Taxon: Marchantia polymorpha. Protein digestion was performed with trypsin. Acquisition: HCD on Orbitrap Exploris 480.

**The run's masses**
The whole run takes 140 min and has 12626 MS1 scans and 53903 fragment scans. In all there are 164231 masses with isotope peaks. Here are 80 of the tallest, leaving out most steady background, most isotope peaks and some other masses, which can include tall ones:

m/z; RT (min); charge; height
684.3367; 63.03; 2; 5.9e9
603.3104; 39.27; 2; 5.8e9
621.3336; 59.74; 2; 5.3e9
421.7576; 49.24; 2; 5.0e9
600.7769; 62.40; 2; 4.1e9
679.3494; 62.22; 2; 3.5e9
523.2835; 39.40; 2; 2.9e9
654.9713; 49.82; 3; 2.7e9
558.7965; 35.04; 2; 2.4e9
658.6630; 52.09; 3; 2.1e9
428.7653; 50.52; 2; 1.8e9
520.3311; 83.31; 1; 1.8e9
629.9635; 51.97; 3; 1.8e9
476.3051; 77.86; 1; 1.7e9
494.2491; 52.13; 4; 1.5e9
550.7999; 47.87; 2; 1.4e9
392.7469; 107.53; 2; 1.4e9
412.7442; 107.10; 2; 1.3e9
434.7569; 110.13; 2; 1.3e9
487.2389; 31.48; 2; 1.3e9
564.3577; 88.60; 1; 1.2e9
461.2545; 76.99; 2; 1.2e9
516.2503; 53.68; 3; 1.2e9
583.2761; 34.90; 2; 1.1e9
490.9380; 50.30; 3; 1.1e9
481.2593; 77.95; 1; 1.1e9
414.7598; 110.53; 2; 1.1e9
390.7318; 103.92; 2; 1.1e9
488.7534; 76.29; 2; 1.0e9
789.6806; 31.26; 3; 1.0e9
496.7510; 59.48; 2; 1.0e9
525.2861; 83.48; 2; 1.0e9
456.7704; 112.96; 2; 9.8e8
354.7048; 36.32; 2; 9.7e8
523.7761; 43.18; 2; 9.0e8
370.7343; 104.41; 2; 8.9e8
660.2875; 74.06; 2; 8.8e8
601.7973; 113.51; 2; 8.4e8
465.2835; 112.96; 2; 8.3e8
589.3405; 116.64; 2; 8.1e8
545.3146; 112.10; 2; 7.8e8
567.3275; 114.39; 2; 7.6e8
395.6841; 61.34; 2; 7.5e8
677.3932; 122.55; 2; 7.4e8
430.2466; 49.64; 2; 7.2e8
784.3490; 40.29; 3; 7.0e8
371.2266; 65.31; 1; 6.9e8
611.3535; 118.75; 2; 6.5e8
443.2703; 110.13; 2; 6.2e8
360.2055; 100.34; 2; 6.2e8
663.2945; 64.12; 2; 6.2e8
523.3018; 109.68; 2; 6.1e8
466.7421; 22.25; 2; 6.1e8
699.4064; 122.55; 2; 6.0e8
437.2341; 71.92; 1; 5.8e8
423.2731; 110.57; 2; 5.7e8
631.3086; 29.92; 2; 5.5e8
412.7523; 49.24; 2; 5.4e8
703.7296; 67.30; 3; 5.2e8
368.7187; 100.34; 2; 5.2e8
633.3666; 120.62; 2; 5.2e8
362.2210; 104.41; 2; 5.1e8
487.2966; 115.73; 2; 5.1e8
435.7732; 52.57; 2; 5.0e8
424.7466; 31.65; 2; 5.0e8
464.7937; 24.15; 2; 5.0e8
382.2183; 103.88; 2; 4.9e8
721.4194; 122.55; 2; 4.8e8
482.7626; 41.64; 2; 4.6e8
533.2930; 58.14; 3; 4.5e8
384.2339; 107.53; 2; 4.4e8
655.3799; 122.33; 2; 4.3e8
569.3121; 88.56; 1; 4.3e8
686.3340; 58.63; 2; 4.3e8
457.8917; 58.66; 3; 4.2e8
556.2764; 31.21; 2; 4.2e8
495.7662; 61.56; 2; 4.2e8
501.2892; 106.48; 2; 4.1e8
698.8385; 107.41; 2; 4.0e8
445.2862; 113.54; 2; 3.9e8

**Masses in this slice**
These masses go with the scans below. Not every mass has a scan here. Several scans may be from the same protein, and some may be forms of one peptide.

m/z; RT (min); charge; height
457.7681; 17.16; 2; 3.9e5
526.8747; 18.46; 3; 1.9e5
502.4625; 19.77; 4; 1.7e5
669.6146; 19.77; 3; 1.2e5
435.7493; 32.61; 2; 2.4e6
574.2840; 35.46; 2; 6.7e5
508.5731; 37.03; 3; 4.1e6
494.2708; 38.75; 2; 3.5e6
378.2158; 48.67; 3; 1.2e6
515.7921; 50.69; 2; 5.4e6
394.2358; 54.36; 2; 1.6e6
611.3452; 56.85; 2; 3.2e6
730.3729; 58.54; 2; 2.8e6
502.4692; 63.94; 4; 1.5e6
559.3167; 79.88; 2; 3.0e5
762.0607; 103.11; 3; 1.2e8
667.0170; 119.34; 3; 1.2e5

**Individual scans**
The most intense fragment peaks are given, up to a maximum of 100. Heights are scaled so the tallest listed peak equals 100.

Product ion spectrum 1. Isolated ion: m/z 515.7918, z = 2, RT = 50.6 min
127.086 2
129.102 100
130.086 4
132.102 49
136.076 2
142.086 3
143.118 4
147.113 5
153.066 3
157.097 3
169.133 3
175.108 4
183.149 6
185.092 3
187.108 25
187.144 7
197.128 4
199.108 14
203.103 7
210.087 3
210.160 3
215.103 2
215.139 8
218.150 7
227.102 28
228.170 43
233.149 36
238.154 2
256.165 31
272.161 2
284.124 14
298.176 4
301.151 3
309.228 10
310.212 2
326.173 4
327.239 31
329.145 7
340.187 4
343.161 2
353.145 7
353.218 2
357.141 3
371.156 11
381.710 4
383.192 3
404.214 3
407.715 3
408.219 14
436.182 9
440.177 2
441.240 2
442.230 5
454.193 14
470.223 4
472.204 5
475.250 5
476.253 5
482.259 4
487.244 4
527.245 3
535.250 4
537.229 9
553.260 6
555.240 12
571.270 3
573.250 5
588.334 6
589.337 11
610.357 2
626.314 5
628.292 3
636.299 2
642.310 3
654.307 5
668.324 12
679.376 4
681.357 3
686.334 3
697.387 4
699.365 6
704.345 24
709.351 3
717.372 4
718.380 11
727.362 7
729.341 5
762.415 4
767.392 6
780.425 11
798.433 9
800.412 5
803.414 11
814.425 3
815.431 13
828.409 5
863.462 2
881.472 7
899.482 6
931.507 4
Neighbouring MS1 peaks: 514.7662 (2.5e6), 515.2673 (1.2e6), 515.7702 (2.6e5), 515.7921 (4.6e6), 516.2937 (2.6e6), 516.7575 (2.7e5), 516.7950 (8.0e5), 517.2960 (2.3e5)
Sequences that fit: unidentified

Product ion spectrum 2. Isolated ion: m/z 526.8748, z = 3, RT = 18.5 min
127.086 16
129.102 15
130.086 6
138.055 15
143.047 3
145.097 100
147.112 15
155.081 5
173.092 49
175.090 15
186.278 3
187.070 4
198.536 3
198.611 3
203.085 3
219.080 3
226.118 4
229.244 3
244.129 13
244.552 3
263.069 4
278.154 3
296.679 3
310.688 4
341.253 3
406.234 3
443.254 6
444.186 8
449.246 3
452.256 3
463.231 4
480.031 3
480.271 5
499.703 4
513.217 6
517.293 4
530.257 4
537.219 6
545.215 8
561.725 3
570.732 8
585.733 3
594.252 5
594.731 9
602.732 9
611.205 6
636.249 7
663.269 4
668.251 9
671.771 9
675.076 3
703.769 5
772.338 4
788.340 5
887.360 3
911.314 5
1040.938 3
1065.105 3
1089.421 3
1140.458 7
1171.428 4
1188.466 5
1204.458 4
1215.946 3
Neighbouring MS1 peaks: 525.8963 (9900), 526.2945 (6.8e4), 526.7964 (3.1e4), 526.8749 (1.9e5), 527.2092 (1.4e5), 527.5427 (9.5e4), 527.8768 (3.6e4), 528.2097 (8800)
Sequences that fit:
1. TAAM[+15.9949]DGEDGHDANMK (very high, 98%)
Protein: ABC transporter domain-containing protein (AXG93_4343s1270, A0A176VU79)
Labelled peaks:
y1 +K 147.112
y2 +M 278.154
y4 +AN 463.231
y7 +GHD 772.338
y8 +D 887.360
y8++ 444.186
y10++ +GE 537.219
y11 +D 1188.466
y11++ 594.731
y12++ +M[+15.9949] 668.251
y13++ +A 703.769
b2 +TA 173.092
b3 +A 244.129
y1-H2O 129.102
y1-NH3 130.086
y9-H2O++ 499.703
y11-NH3 1171.428
y12-CH4SO++ 636.249
y13-CH4SO++ 671.771
b2-H2O 155.081
b3-H2O 226.118
a2 145.097
int. GE 187.070
int. AM[+15.9949] 219.080
int. M[+15.9949]D 263.069

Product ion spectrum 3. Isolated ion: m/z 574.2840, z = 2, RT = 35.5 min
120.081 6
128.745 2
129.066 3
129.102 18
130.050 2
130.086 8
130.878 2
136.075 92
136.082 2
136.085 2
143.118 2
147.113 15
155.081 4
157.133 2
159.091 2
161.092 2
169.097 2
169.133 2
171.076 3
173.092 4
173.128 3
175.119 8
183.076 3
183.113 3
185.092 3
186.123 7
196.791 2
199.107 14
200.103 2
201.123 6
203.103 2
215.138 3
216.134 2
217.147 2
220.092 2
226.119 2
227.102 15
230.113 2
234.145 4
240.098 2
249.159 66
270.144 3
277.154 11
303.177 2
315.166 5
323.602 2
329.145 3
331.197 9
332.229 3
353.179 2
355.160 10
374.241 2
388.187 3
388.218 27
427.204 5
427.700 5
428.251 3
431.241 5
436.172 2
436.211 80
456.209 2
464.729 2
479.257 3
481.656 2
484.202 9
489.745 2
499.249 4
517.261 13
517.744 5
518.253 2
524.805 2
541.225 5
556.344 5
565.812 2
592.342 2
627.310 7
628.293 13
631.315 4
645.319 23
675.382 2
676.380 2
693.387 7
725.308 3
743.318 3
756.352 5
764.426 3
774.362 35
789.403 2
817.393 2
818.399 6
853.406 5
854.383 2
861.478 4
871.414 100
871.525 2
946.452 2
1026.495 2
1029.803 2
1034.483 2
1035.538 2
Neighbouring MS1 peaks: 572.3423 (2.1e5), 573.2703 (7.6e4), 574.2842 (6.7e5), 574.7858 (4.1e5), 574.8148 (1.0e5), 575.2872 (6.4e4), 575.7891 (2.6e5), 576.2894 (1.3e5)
Sequences that fit:
1. LYPEQEGPSK (very high, 99%)
Protein: ABC transporter domain-containing protein (AXG93_4343s1270, A0A176VU79)
Labelled peaks:
y1 +K 147.113
y2 +S 234.145
y3 +P 331.197
y4 +G 388.218
y5 +E 517.261
y6 +Q 645.319
y7 +E 774.362
y8 +P 871.414
y8++ 436.211
y9 +Y 1034.483
y9++ 517.744
b2 +LY 277.154
y1-H2O 129.102
y1-NH3 130.086
y2-H2O 216.134
y5-H2O 499.249
y6-H2O 627.310
y6-NH3 628.293
y7-H2O 756.352
y8-H2O 853.406
y8-NH3 854.383
y8-H2O++ 427.204
y8-NH3++ 427.700
b6-NH3 743.318
a2 249.159
int. GP 155.081
int. PS 185.092
int. PE-CO 199.107
int. PE 227.102
int. PEQ 355.160
int. PEQE 484.202
int. PEQEG 541.225
imm(Y) 136.075

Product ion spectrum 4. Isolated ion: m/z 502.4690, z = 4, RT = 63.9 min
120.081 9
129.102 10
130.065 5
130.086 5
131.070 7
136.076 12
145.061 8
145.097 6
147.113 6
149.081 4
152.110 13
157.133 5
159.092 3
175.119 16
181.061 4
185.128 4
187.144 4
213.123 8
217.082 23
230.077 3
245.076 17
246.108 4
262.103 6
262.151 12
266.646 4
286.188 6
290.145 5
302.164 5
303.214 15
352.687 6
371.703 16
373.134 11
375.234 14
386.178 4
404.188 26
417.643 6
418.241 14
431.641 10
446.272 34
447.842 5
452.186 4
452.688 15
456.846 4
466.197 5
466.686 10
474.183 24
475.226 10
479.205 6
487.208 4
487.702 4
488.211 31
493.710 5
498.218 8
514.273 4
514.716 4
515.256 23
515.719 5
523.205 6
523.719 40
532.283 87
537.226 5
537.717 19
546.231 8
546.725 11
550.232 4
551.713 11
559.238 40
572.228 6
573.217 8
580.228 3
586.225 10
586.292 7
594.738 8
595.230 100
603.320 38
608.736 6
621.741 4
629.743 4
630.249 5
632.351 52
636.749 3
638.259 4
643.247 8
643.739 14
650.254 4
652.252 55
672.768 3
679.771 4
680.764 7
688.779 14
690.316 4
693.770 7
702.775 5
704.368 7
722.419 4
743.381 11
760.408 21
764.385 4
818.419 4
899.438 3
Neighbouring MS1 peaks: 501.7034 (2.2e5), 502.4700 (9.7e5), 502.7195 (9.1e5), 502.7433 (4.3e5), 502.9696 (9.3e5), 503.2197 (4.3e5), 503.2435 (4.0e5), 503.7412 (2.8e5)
Sequences that fit: unidentified

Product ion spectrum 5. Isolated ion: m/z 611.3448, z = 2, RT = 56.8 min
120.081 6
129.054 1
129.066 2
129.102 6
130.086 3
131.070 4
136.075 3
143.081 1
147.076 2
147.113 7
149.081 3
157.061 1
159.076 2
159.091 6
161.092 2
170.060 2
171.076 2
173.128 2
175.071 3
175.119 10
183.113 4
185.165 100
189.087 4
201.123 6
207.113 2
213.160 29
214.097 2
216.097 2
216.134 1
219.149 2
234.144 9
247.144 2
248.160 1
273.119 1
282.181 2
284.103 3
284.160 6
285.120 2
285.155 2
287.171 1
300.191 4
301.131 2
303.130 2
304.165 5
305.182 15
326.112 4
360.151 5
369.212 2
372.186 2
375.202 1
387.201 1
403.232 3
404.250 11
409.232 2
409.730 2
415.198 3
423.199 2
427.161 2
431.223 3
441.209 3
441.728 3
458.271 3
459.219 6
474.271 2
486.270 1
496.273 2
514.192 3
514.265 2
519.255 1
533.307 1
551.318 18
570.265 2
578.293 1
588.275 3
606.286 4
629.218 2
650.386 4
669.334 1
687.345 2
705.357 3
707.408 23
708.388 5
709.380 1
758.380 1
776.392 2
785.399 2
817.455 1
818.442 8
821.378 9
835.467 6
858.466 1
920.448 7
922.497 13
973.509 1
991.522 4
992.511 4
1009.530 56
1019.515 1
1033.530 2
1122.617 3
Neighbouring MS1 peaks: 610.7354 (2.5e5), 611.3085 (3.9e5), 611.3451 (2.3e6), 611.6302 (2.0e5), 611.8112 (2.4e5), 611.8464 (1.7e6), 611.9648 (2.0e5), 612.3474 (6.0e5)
Sequences that fit:
1. VISSQGVFVASK (very high, 99%)
Protein: ATP phosphoribosyltransferase (AXG93_1468s1020, A0A176W443)
Labelled peaks:
y1 +K 147.113
y2 +S 234.144
y3 +A 305.182
y4 +V 404.250
y5 +F 551.318
y6 +V 650.386
y7 +G 707.408
y8 +Q 835.467
y9 +S 922.497
y10 +S 1009.530
y11 +I 1122.617
b2 +VI 213.160
b3 +S 300.191
b8 818.442
y1-H2O 129.102
y1-NH3 130.086
y2-H2O 216.134
y3-H2O 287.171
y5-H2O 533.307
y8-H2O 817.455
y8-H2O++ 409.232
y10-H2O 991.522
y10-NH3 992.511
b3-H2O 282.181
b4-H2O 369.212
a2 185.165
int. SS-CO 147.076
int. SS-H2O 157.061
int. AS 159.076
int. IS-CO 173.128
int. SS 175.071
int. IS-H2O 183.113
int. IS 201.123
int. SQ 216.097
int. VF-CO 219.149
int. VF 247.144
int. SQG 273.119
int. SSQ-H2O 285.120
int. QGV 285.155
int. SSQ 303.130
int. GVF 304.165
int. SSQG 360.151
int. SQGV 372.186
int. GVFV 403.232
imm(F) 120.081

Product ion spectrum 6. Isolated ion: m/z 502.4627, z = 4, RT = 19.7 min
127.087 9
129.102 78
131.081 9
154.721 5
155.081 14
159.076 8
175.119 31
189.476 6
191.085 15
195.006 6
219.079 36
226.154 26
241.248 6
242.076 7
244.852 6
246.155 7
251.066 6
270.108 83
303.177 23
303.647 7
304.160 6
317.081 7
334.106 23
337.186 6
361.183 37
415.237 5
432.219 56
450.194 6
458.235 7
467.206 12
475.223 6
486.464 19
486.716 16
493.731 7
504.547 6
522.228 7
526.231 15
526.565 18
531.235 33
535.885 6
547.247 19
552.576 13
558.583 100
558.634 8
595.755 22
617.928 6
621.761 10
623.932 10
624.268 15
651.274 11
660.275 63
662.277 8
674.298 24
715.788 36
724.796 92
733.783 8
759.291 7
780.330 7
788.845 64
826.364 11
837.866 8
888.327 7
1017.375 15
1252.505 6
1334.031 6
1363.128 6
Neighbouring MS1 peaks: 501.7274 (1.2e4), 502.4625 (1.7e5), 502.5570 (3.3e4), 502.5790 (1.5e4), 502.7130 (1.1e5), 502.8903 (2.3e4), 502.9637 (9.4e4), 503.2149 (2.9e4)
Sequences that fit:
1. M[+15.9949]ADPKEEEQRDDDAGER (very high, 99%)
Protein: MI domain-containing protein (AXG93_2964s1260, A0A176VIT2)
Labelled peaks:
y1 +R 175.119
y2 +E 304.160
y3 +G 361.183
y4 +A 432.219
y5 +D 547.247
y6 +D 662.277
y8++ +RD 467.206
y9++ +Q 531.235
y10++ +E 595.755
y11++ +E 660.275
y12++ +E 724.796
y13++ +K 788.845
y13+++ 526.231
y14+++ +P 558.583
b2 +M[+15.9949]A 219.079
b3 +D 334.106
y7-H2O 759.291
y9-H2O++ 522.228
y11-H2O++ 651.274
y12-H2O++ 715.788
y13-NH3++ 780.330
b2-CH4SO 155.081
b3-CH4SO 270.108
a2 191.085
prec-CH4SO++++ 486.464
int. PK 226.154
prec-CH4SO++++ isotope 486.716
y13+++ isotope 526.565

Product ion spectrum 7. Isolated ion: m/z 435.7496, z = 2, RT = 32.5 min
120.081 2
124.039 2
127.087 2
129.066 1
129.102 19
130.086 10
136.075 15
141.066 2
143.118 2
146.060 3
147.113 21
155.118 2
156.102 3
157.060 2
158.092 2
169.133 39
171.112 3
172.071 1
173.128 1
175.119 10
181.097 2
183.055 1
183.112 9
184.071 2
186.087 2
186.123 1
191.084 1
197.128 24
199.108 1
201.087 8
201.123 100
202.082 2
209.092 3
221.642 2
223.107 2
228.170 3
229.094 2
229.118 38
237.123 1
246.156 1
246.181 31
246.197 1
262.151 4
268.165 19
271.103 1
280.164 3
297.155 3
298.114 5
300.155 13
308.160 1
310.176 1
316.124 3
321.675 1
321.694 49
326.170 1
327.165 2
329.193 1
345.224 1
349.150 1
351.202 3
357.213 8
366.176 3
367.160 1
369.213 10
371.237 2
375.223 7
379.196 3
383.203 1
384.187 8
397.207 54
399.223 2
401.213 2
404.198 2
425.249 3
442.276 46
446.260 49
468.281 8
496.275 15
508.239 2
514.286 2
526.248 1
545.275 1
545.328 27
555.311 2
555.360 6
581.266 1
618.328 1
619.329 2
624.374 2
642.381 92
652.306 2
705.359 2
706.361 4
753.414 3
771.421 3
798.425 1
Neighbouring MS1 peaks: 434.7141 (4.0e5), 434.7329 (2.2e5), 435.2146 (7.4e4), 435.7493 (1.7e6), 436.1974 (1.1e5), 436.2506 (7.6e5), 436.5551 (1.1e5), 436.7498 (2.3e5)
Sequences that fit:
1. VEPVAEVK (very high, 99%)
Protein: MI domain-containing protein (AXG93_2964s1260, A0A176VIT2)
Labelled peaks:
y1 +K 147.113
y2 +V 246.181
y3 +E 375.223
y4 +A 446.260
y5 +V 545.328
y6 +P 642.381
y6++ 321.694
y7 +E 771.421
b2 +VE 229.118
b3 +P 326.170
b5 +VA 496.275
y1-H2O 129.102
y1-NH3 130.086
y2-H2O 228.170
y3-H2O 357.213
y6-H2O 624.374
y7-H2O 753.414
b3-H2O 308.160
a2 201.123
a5 468.281
int. VA-CO 143.118
int. PV-CO 169.133
int. VA 171.112
int. PV 197.128
int. AE 201.087
int. PVA 268.165
int. VAE 300.155
int. EPVA 397.207
int. VAEV 399.223

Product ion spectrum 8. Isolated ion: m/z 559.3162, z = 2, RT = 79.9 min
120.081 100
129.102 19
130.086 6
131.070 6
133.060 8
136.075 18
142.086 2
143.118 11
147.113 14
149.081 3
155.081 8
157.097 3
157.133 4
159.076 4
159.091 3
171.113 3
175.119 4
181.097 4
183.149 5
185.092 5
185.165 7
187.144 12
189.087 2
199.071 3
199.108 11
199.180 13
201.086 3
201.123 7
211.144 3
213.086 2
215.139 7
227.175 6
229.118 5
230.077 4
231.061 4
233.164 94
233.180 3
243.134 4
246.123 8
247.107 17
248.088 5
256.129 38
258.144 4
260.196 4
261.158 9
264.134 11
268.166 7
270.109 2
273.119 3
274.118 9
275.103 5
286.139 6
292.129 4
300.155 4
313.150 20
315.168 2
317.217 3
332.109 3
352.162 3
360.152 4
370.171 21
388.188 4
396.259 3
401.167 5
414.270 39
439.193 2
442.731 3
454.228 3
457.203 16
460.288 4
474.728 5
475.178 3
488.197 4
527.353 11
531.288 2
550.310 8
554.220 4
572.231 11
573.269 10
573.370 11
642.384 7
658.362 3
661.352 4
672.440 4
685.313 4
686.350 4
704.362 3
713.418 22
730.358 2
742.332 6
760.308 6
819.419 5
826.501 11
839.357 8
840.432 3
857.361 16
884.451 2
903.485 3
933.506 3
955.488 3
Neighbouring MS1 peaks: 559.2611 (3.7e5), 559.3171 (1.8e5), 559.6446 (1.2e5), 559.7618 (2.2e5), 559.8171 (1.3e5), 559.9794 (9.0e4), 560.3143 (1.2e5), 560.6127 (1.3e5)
Sequences that fit:
1. QYIADIPGLK (very high, 99%)
Protein: ATP phosphoribosyltransferase (AXG93_1468s1020, A0A176W443)
Labelled peaks:
y1 +K 147.113
y2 +L 260.196
y3 +G 317.217
y4 +P 414.270
y5 +I 527.353
y6 +D 642.384
y7 +A 713.418
y8 +I 826.501
b2 +QY 292.129
b6 704.362
y1-H2O 129.102
y1-NH3 130.086
y4-H2O 396.259
b2-H2O 274.118
b2-NH3 275.103
b3-NH3 388.188
b5-H2O 573.269
b6-H2O 686.350
a2 264.134
prec-H2O++ 550.310
int. IPG 268.166
int. IAD 300.155
imm(Y) 136.075

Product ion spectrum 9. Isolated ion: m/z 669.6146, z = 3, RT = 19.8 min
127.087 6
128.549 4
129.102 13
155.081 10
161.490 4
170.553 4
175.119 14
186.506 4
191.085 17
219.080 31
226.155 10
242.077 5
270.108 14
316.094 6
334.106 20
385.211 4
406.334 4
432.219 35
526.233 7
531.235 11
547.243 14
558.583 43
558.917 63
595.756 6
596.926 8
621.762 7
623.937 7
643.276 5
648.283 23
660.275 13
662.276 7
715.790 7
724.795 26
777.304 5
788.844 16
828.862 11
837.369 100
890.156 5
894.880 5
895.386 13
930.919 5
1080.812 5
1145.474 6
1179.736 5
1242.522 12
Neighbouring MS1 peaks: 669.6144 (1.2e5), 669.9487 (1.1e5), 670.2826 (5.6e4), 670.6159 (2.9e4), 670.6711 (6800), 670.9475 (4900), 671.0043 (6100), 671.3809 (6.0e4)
The same neutral mass as scan 6, in a different charge state and at about the same time. Shared peaks include that scan's y5, y6, y9++, y10++, y11++, y12++, y13++ and y14+++.
Sequences that fit:
1. M[+15.9949]ADPKEEEQRDDDAGER (very high, 99%)
Protein: MI domain-containing protein (AXG93_2964s1260, A0A176VIT2)
Labelled peaks:
y1 +R 175.119
y4 +AGE 432.219
y5 +D 547.243
y6 +D 662.276
y7 +D 777.304
y9++ +QR 531.235
y10++ +E 595.756
y11++ +E 660.275
y12++ +E 724.795
y13++ +K 788.844
y14++ +P 837.369
y14+++ 558.583
y15++ +D 894.880
y15+++ 596.926
b2 +M[+15.9949]A 219.080
b3 +D 334.106
y12-H2O++ 715.790
y14-NH3++ 828.862
b2-CH4SO 155.081
b3-CH4SO 270.108
b3-H2O 316.094
a2 191.085
prec-CH4SO+++ 648.283
int. PK 226.155
y14+++ isotope 558.917

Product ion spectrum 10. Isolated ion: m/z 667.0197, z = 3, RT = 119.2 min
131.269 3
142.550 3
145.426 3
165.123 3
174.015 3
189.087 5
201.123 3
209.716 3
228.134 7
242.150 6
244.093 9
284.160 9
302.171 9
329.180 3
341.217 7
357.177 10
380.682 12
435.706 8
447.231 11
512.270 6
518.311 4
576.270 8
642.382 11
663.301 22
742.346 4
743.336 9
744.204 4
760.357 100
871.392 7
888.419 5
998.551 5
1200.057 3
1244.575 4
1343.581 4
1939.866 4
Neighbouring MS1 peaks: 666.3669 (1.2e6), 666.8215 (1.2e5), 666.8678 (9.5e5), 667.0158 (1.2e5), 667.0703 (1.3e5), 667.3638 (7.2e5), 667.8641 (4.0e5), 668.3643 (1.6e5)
Sequences that fit:
1. STLLNLLAGDLQPSEGQSR (very high, 99%)
Protein: ABC transporter domain-containing protein (AXG93_4343s1270, A0A176VU79)
Labelled peaks:
y4 447.231
y5 +E 576.270
y6 +S 663.301
y7 +P 760.357
y7++ 380.682
y8 +Q 888.419
y12 1244.575
b2 +ST 189.087
b3 +L 302.171
b6 +LNL 642.382
b10 998.551
y7-H2O 742.346
y7-NH3 743.336
y8-NH3 871.392
y8-H2O++ 435.706
b3-H2O 284.160
b5-NH3 512.270
int. LN 228.134
int. LQ 242.150
int. AGD 244.093
int. LLN 341.217
int. DLQ 357.177

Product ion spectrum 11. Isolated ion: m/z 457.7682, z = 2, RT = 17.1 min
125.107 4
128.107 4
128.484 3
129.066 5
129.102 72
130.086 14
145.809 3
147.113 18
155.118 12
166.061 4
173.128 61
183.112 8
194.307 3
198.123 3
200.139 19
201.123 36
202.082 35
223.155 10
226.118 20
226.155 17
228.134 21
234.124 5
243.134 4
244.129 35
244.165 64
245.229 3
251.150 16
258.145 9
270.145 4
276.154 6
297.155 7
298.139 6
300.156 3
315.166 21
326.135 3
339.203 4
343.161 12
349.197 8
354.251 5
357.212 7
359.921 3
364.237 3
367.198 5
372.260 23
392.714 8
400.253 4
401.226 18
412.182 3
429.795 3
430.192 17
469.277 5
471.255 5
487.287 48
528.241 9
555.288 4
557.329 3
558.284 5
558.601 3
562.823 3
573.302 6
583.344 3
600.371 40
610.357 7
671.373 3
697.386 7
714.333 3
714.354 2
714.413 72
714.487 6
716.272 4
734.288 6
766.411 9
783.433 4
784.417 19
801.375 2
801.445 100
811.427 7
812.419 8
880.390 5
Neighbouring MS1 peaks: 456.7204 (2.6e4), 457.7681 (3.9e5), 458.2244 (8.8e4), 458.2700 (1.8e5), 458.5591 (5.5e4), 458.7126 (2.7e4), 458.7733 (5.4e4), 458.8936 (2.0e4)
Sequences that fit:
1. LSNIDKPK (very high, 99%)
Protein: ABC transporter domain-containing protein (AXG93_4343s1270, A0A176VU79)
Labelled peaks:
y1 +K 147.113
y2 +P 244.165
y3 +K 372.260
y4 +D 487.287
y5 +I 600.371
y6 +N 714.413
y7 +S 801.445
y7++ 401.226
b2 +LS 201.123
b3 +N 315.166
b6 +IDK 671.373
y1-H2O 129.102
y1-NH3 130.086
y2-H2O 226.155
y3-H2O 354.251
y4-H2O 469.277
y5-NH3 583.344
y6-NH3 697.386
y6-NH3++ 349.197
y7-H2O 783.433
y7-NH3 784.417
y7-NH3++ 392.714
b2-H2O 183.112
b3-H2O 297.155
b3-NH3 298.139
a2 173.128
int. NI-CO 200.139
int. SN 202.082
int. NI 228.134
int. DK 244.129
int. NID 343.161
int. IDK 357.212
int. SNID 430.192
int. NIDK 471.255

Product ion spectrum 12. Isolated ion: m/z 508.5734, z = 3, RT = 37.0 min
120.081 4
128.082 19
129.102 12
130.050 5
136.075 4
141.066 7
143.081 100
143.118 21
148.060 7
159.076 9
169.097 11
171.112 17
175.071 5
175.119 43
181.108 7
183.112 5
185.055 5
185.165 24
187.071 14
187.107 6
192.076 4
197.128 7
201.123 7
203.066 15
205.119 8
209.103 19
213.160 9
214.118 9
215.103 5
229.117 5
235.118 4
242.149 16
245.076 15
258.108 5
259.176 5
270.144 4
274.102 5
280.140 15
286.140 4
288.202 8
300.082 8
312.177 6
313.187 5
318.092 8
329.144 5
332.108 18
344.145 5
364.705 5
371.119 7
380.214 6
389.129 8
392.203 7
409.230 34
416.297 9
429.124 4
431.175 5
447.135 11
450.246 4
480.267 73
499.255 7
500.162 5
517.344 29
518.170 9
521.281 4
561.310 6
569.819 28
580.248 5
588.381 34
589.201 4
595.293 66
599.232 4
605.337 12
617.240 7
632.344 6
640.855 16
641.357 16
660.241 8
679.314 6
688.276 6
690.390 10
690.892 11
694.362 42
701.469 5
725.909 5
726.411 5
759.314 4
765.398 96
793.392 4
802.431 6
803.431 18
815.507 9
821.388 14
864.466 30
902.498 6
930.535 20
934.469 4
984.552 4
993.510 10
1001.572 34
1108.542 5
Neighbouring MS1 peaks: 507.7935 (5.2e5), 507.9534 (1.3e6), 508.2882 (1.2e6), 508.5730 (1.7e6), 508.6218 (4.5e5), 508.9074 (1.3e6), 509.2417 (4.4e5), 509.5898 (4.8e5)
Sequences that fit:
1. AAADSDEVAVDAPHR (very high, 99%)
Protein: ABC transporter domain-containing protein (AXG93_4343s1270, A0A176VU79)
Labelled peaks:
y1 +R 175.119
y2 +H 312.177
y3 +P 409.230
y3++ 205.119
y4 +A 480.267
y5 +D 595.293
y6 +V 694.362
y7 +A 765.398
y8 +V 864.466
y9 +E 993.510
y10 +D 1108.542
b2 +AA 143.081
b3 +A 214.118
b4 +D 329.144
b7 +SDE 660.241
b8 +V 759.314
y3-NH3 392.203
int. VA-CO 143.118
int. AD-CO 159.076
int. AP 169.097
int. VA 171.112
int. DS-CO 175.071
int. DS-H2O 185.055
int. AD 187.071
int. VD-CO 187.107
int. EV-CO 201.123
int. DS 203.066
int. VD 215.103
int. EV 229.117
int. PH 235.118
int. DE 245.076
int. AAD 258.108
int. ADS 274.102
int. AVD 286.140
int. DSD-H2O 300.082
int. DSD 318.092
int. SDE 332.108
int. DEV 344.145
int. ADSD 389.129
int. SDEV 431.175
int. DSDE 447.135
Likely co-fragmented peptide: AAVAAHADNLATKIR, charge 3, m/z 507.95; its peaks: b3 242.149, y2 288.202, b4 313.187, y3 416.297, y4 517.344, b6 521.281, y5 588.381, y6 701.469, y7 815.507, b9 821.388, y8 930.535, b10 934.469, y9 1001.572

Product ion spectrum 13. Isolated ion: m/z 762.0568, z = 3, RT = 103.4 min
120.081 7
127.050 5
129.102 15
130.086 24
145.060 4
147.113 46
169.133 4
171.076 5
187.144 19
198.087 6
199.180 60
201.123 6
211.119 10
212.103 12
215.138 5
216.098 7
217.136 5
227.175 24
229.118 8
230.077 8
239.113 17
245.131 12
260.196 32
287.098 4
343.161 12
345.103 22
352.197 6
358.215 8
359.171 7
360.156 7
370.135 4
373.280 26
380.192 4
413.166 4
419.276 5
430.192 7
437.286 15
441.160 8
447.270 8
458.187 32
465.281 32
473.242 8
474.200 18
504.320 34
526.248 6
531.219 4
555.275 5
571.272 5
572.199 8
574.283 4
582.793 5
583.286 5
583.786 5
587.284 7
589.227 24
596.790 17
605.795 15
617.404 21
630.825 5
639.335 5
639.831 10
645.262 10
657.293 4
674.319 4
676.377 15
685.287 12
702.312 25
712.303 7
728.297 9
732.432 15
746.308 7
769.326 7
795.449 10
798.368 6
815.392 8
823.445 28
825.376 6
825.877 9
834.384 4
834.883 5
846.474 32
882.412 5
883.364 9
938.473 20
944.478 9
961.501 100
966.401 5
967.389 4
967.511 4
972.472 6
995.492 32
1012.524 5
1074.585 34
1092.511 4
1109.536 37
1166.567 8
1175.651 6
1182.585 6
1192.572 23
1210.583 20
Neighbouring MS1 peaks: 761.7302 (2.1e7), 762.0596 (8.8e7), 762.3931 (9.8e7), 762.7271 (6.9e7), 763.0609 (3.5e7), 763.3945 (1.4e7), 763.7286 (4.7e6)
Sequences that fit: unidentified

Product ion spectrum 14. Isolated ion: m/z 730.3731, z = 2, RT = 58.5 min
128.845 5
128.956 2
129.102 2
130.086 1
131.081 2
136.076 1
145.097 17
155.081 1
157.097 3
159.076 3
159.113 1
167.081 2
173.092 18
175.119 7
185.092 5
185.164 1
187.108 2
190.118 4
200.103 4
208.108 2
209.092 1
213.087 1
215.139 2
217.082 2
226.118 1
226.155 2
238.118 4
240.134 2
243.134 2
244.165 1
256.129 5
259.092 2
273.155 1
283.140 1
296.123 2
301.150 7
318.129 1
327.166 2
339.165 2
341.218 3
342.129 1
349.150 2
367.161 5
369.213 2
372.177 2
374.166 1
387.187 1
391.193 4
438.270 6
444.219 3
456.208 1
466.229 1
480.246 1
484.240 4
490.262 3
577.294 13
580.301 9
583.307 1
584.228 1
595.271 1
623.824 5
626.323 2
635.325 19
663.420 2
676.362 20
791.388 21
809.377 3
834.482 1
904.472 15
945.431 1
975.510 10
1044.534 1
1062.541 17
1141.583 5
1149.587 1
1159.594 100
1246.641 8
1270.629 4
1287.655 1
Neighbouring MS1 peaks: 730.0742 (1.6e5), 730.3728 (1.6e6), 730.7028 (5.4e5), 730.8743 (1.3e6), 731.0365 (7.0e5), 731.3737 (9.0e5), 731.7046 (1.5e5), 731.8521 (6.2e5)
Sequences that fit:
1. TAQPSALDVSVSER (very high, 99%)
Protein: ABC transporter domain-containing protein (AXG93_4343s1270, A0A176VU79)
Labelled peaks:
y1 +R 175.119
y3 +SE 391.193
y4 +V 490.262
y5 +S 577.294
y6 +V 676.362
y7 +D 791.388
y8 +L 904.472
y9 +A 975.510
y10 +S 1062.541
y11 +P 1159.594
y11++ 580.301
y12 +Q 1287.655
b2 +TA 173.092
b3 +Q 301.150
y3-NH3 374.166
y10-H2O 1044.534
y11-H2O 1141.583
y12-NH3 1270.629
y12-H2O++ 635.325
b2-H2O 155.081
b3-H2O 283.140
a2 145.097
a3 273.155
int. SA-CO 131.081
int. PS-CO 157.097
int. SA 159.076
int. VS-CO 159.113
int. PS-H2O 167.081
int. PS 185.092
int. VS 187.108
int. AQ 200.103
int. SE 217.082
int. QP 226.118
int. PSA-H2O 238.118
int. PSA 256.129
int. PSAL 369.213
int. SALD 387.187
int. PSALD 484.240
int. PSALDV 583.307

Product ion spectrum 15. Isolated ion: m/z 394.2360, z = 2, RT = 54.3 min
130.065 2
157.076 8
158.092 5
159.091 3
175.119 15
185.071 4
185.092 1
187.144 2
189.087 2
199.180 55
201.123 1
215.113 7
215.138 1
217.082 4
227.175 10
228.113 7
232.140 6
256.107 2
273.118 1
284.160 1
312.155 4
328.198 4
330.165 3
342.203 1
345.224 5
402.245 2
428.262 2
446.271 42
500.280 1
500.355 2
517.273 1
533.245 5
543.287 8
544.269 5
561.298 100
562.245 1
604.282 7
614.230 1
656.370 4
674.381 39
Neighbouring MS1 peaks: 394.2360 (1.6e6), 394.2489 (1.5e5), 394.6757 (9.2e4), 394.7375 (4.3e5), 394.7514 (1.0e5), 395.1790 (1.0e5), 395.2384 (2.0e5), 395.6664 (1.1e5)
Sequences that fit:
1. LLDTLGR (high, 95%)
Protein: ATP phosphoribosyltransferase (AXG93_1468s1020, A0A176W443)
Labelled peaks:
y1 +R 175.119
y2 +G 232.140
y3 +L 345.224
y4 +T 446.271
y5 +D 561.298
y6 +L 674.381
b2 +LL 227.175
b3 +D 342.203
y1-NH3 158.092
y2-NH3 215.113
y3-NH3 328.198
y4-H2O 428.262
y5-H2O 543.287
y5-NH3 544.269
y6-H2O 656.370
a2 199.180
int. TL-CO 187.144
int. DT-CO 189.087
int. TL 215.138
int. DT 217.082
int. LDT-H2O 312.155
int. LDT 330.165

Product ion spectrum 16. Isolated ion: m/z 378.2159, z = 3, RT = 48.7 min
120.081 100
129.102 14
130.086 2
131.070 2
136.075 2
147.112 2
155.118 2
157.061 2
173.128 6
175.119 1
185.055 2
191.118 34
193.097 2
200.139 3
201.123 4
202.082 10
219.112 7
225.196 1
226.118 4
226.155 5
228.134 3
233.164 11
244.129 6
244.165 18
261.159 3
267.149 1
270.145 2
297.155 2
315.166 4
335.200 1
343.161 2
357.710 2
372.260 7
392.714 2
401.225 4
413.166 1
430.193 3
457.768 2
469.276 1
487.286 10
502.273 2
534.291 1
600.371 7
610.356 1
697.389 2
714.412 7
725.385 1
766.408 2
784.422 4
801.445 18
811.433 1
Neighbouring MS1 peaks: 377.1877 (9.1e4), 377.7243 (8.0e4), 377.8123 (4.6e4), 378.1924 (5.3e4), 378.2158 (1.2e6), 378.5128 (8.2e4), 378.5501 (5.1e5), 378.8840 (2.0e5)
Relative to scan 11, the neutral mass is about 218.10 Da heavier. Recurring here: that scan's y1, y2, y3, y4, y5, y6, y7 and y7++.
Sequences that fit:
1. AFLSNIDKPK (very high, 99%)
Protein: ABC transporter domain-containing protein (AXG93_4343s1270, A0A176VU79)
Labelled peaks:
y1 +K 147.112
y2 +P 244.165
y3 +K 372.260
y4 +D 487.286
y5 +I 600.371
y6 +N 714.412
y6++ 357.710
y7 +S 801.445
y7++ 401.225
y8++ +L 457.768
b2 +AF 219.112
y1-H2O 129.102
y1-NH3 130.086
y2-H2O 226.155
y4-H2O 469.276
y6-NH3 697.389
y7-NH3 784.422
y7-NH3++ 392.714
a2 191.118
int. LS-CO 173.128
int. NI-CO 200.139
int. LS 201.123
int. SN 202.082
int. NI 228.134
int. FL-CO 233.164
int. DK 244.129
int. FL 261.159
int. LSN-H2O 297.155
int. LSN 315.166
int. NID 343.161
int. SNID 430.193
imm(F) 120.081

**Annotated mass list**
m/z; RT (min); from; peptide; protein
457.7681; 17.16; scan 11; LSNIDKPK; ABC transporter domain-containing protein (A0A176VU79)
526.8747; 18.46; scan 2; TAAM[+15.9949]DGEDGHDANMK; ABC transporter domain-containing protein (A0A176VU79)
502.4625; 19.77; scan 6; M[+15.9949]ADPKEEEQRDDDAGER; MI domain-containing protein (A0A176VIT2)
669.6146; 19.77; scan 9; M[+15.9949]ADPKEEEQRDDDAGER; MI domain-containing protein (A0A176VIT2)
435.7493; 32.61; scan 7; VEPVAEVK; MI domain-containing protein (A0A176VIT2)
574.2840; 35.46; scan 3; LYPEQEGPSK; ABC transporter domain-containing protein (A0A176VU79)
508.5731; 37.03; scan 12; AAADSDEVAVDAPHR; ABC transporter domain-containing protein (A0A176VU79)
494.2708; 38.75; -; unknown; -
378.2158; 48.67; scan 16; AFLSNIDKPK; ABC transporter domain-containing protein (A0A176VU79)
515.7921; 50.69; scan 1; unknown; -
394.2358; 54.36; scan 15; LLDTLGR; ATP phosphoribosyltransferase (A0A176W443)
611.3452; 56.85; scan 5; VISSQGVFVASK; ATP phosphoribosyltransferase (A0A176W443)
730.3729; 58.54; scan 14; TAQPSALDVSVSER; ABC transporter domain-containing protein (A0A176VU79)
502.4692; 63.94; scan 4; unknown; -
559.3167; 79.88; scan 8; QYIADIPGLK; ATP phosphoribosyltransferase (A0A176W443)
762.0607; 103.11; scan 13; unknown; -
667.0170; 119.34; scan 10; STLLNLLAGDLQPSEGQSR; ABC transporter domain-containing protein (A0A176VU79)

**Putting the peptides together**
- Scans 2, 3, 10, 11, 12, 14 and 16: 7 peptides of ABC transporter domain-containing protein (AXG93_4343s1270, A0A176VU79). These scans cover residues 38-47, 104-117, 156-170, 468-482, 544-562 and 593-602 of its 725 residues.
- Scans 5, 8 and 15: 3 peptides of ATP phosphoribosyltransferase (AXG93_1468s1020, A0A176W443). These scans cover residues 131-140, 321-332 and 455-461 of its 461 residues.
- Scans 6, 7 and 9: 2 peptides of MI domain-containing protein (AXG93_2964s1260, A0A176VIT2). These scans cover residues 336-352 and 828-835 of its 1434 residues.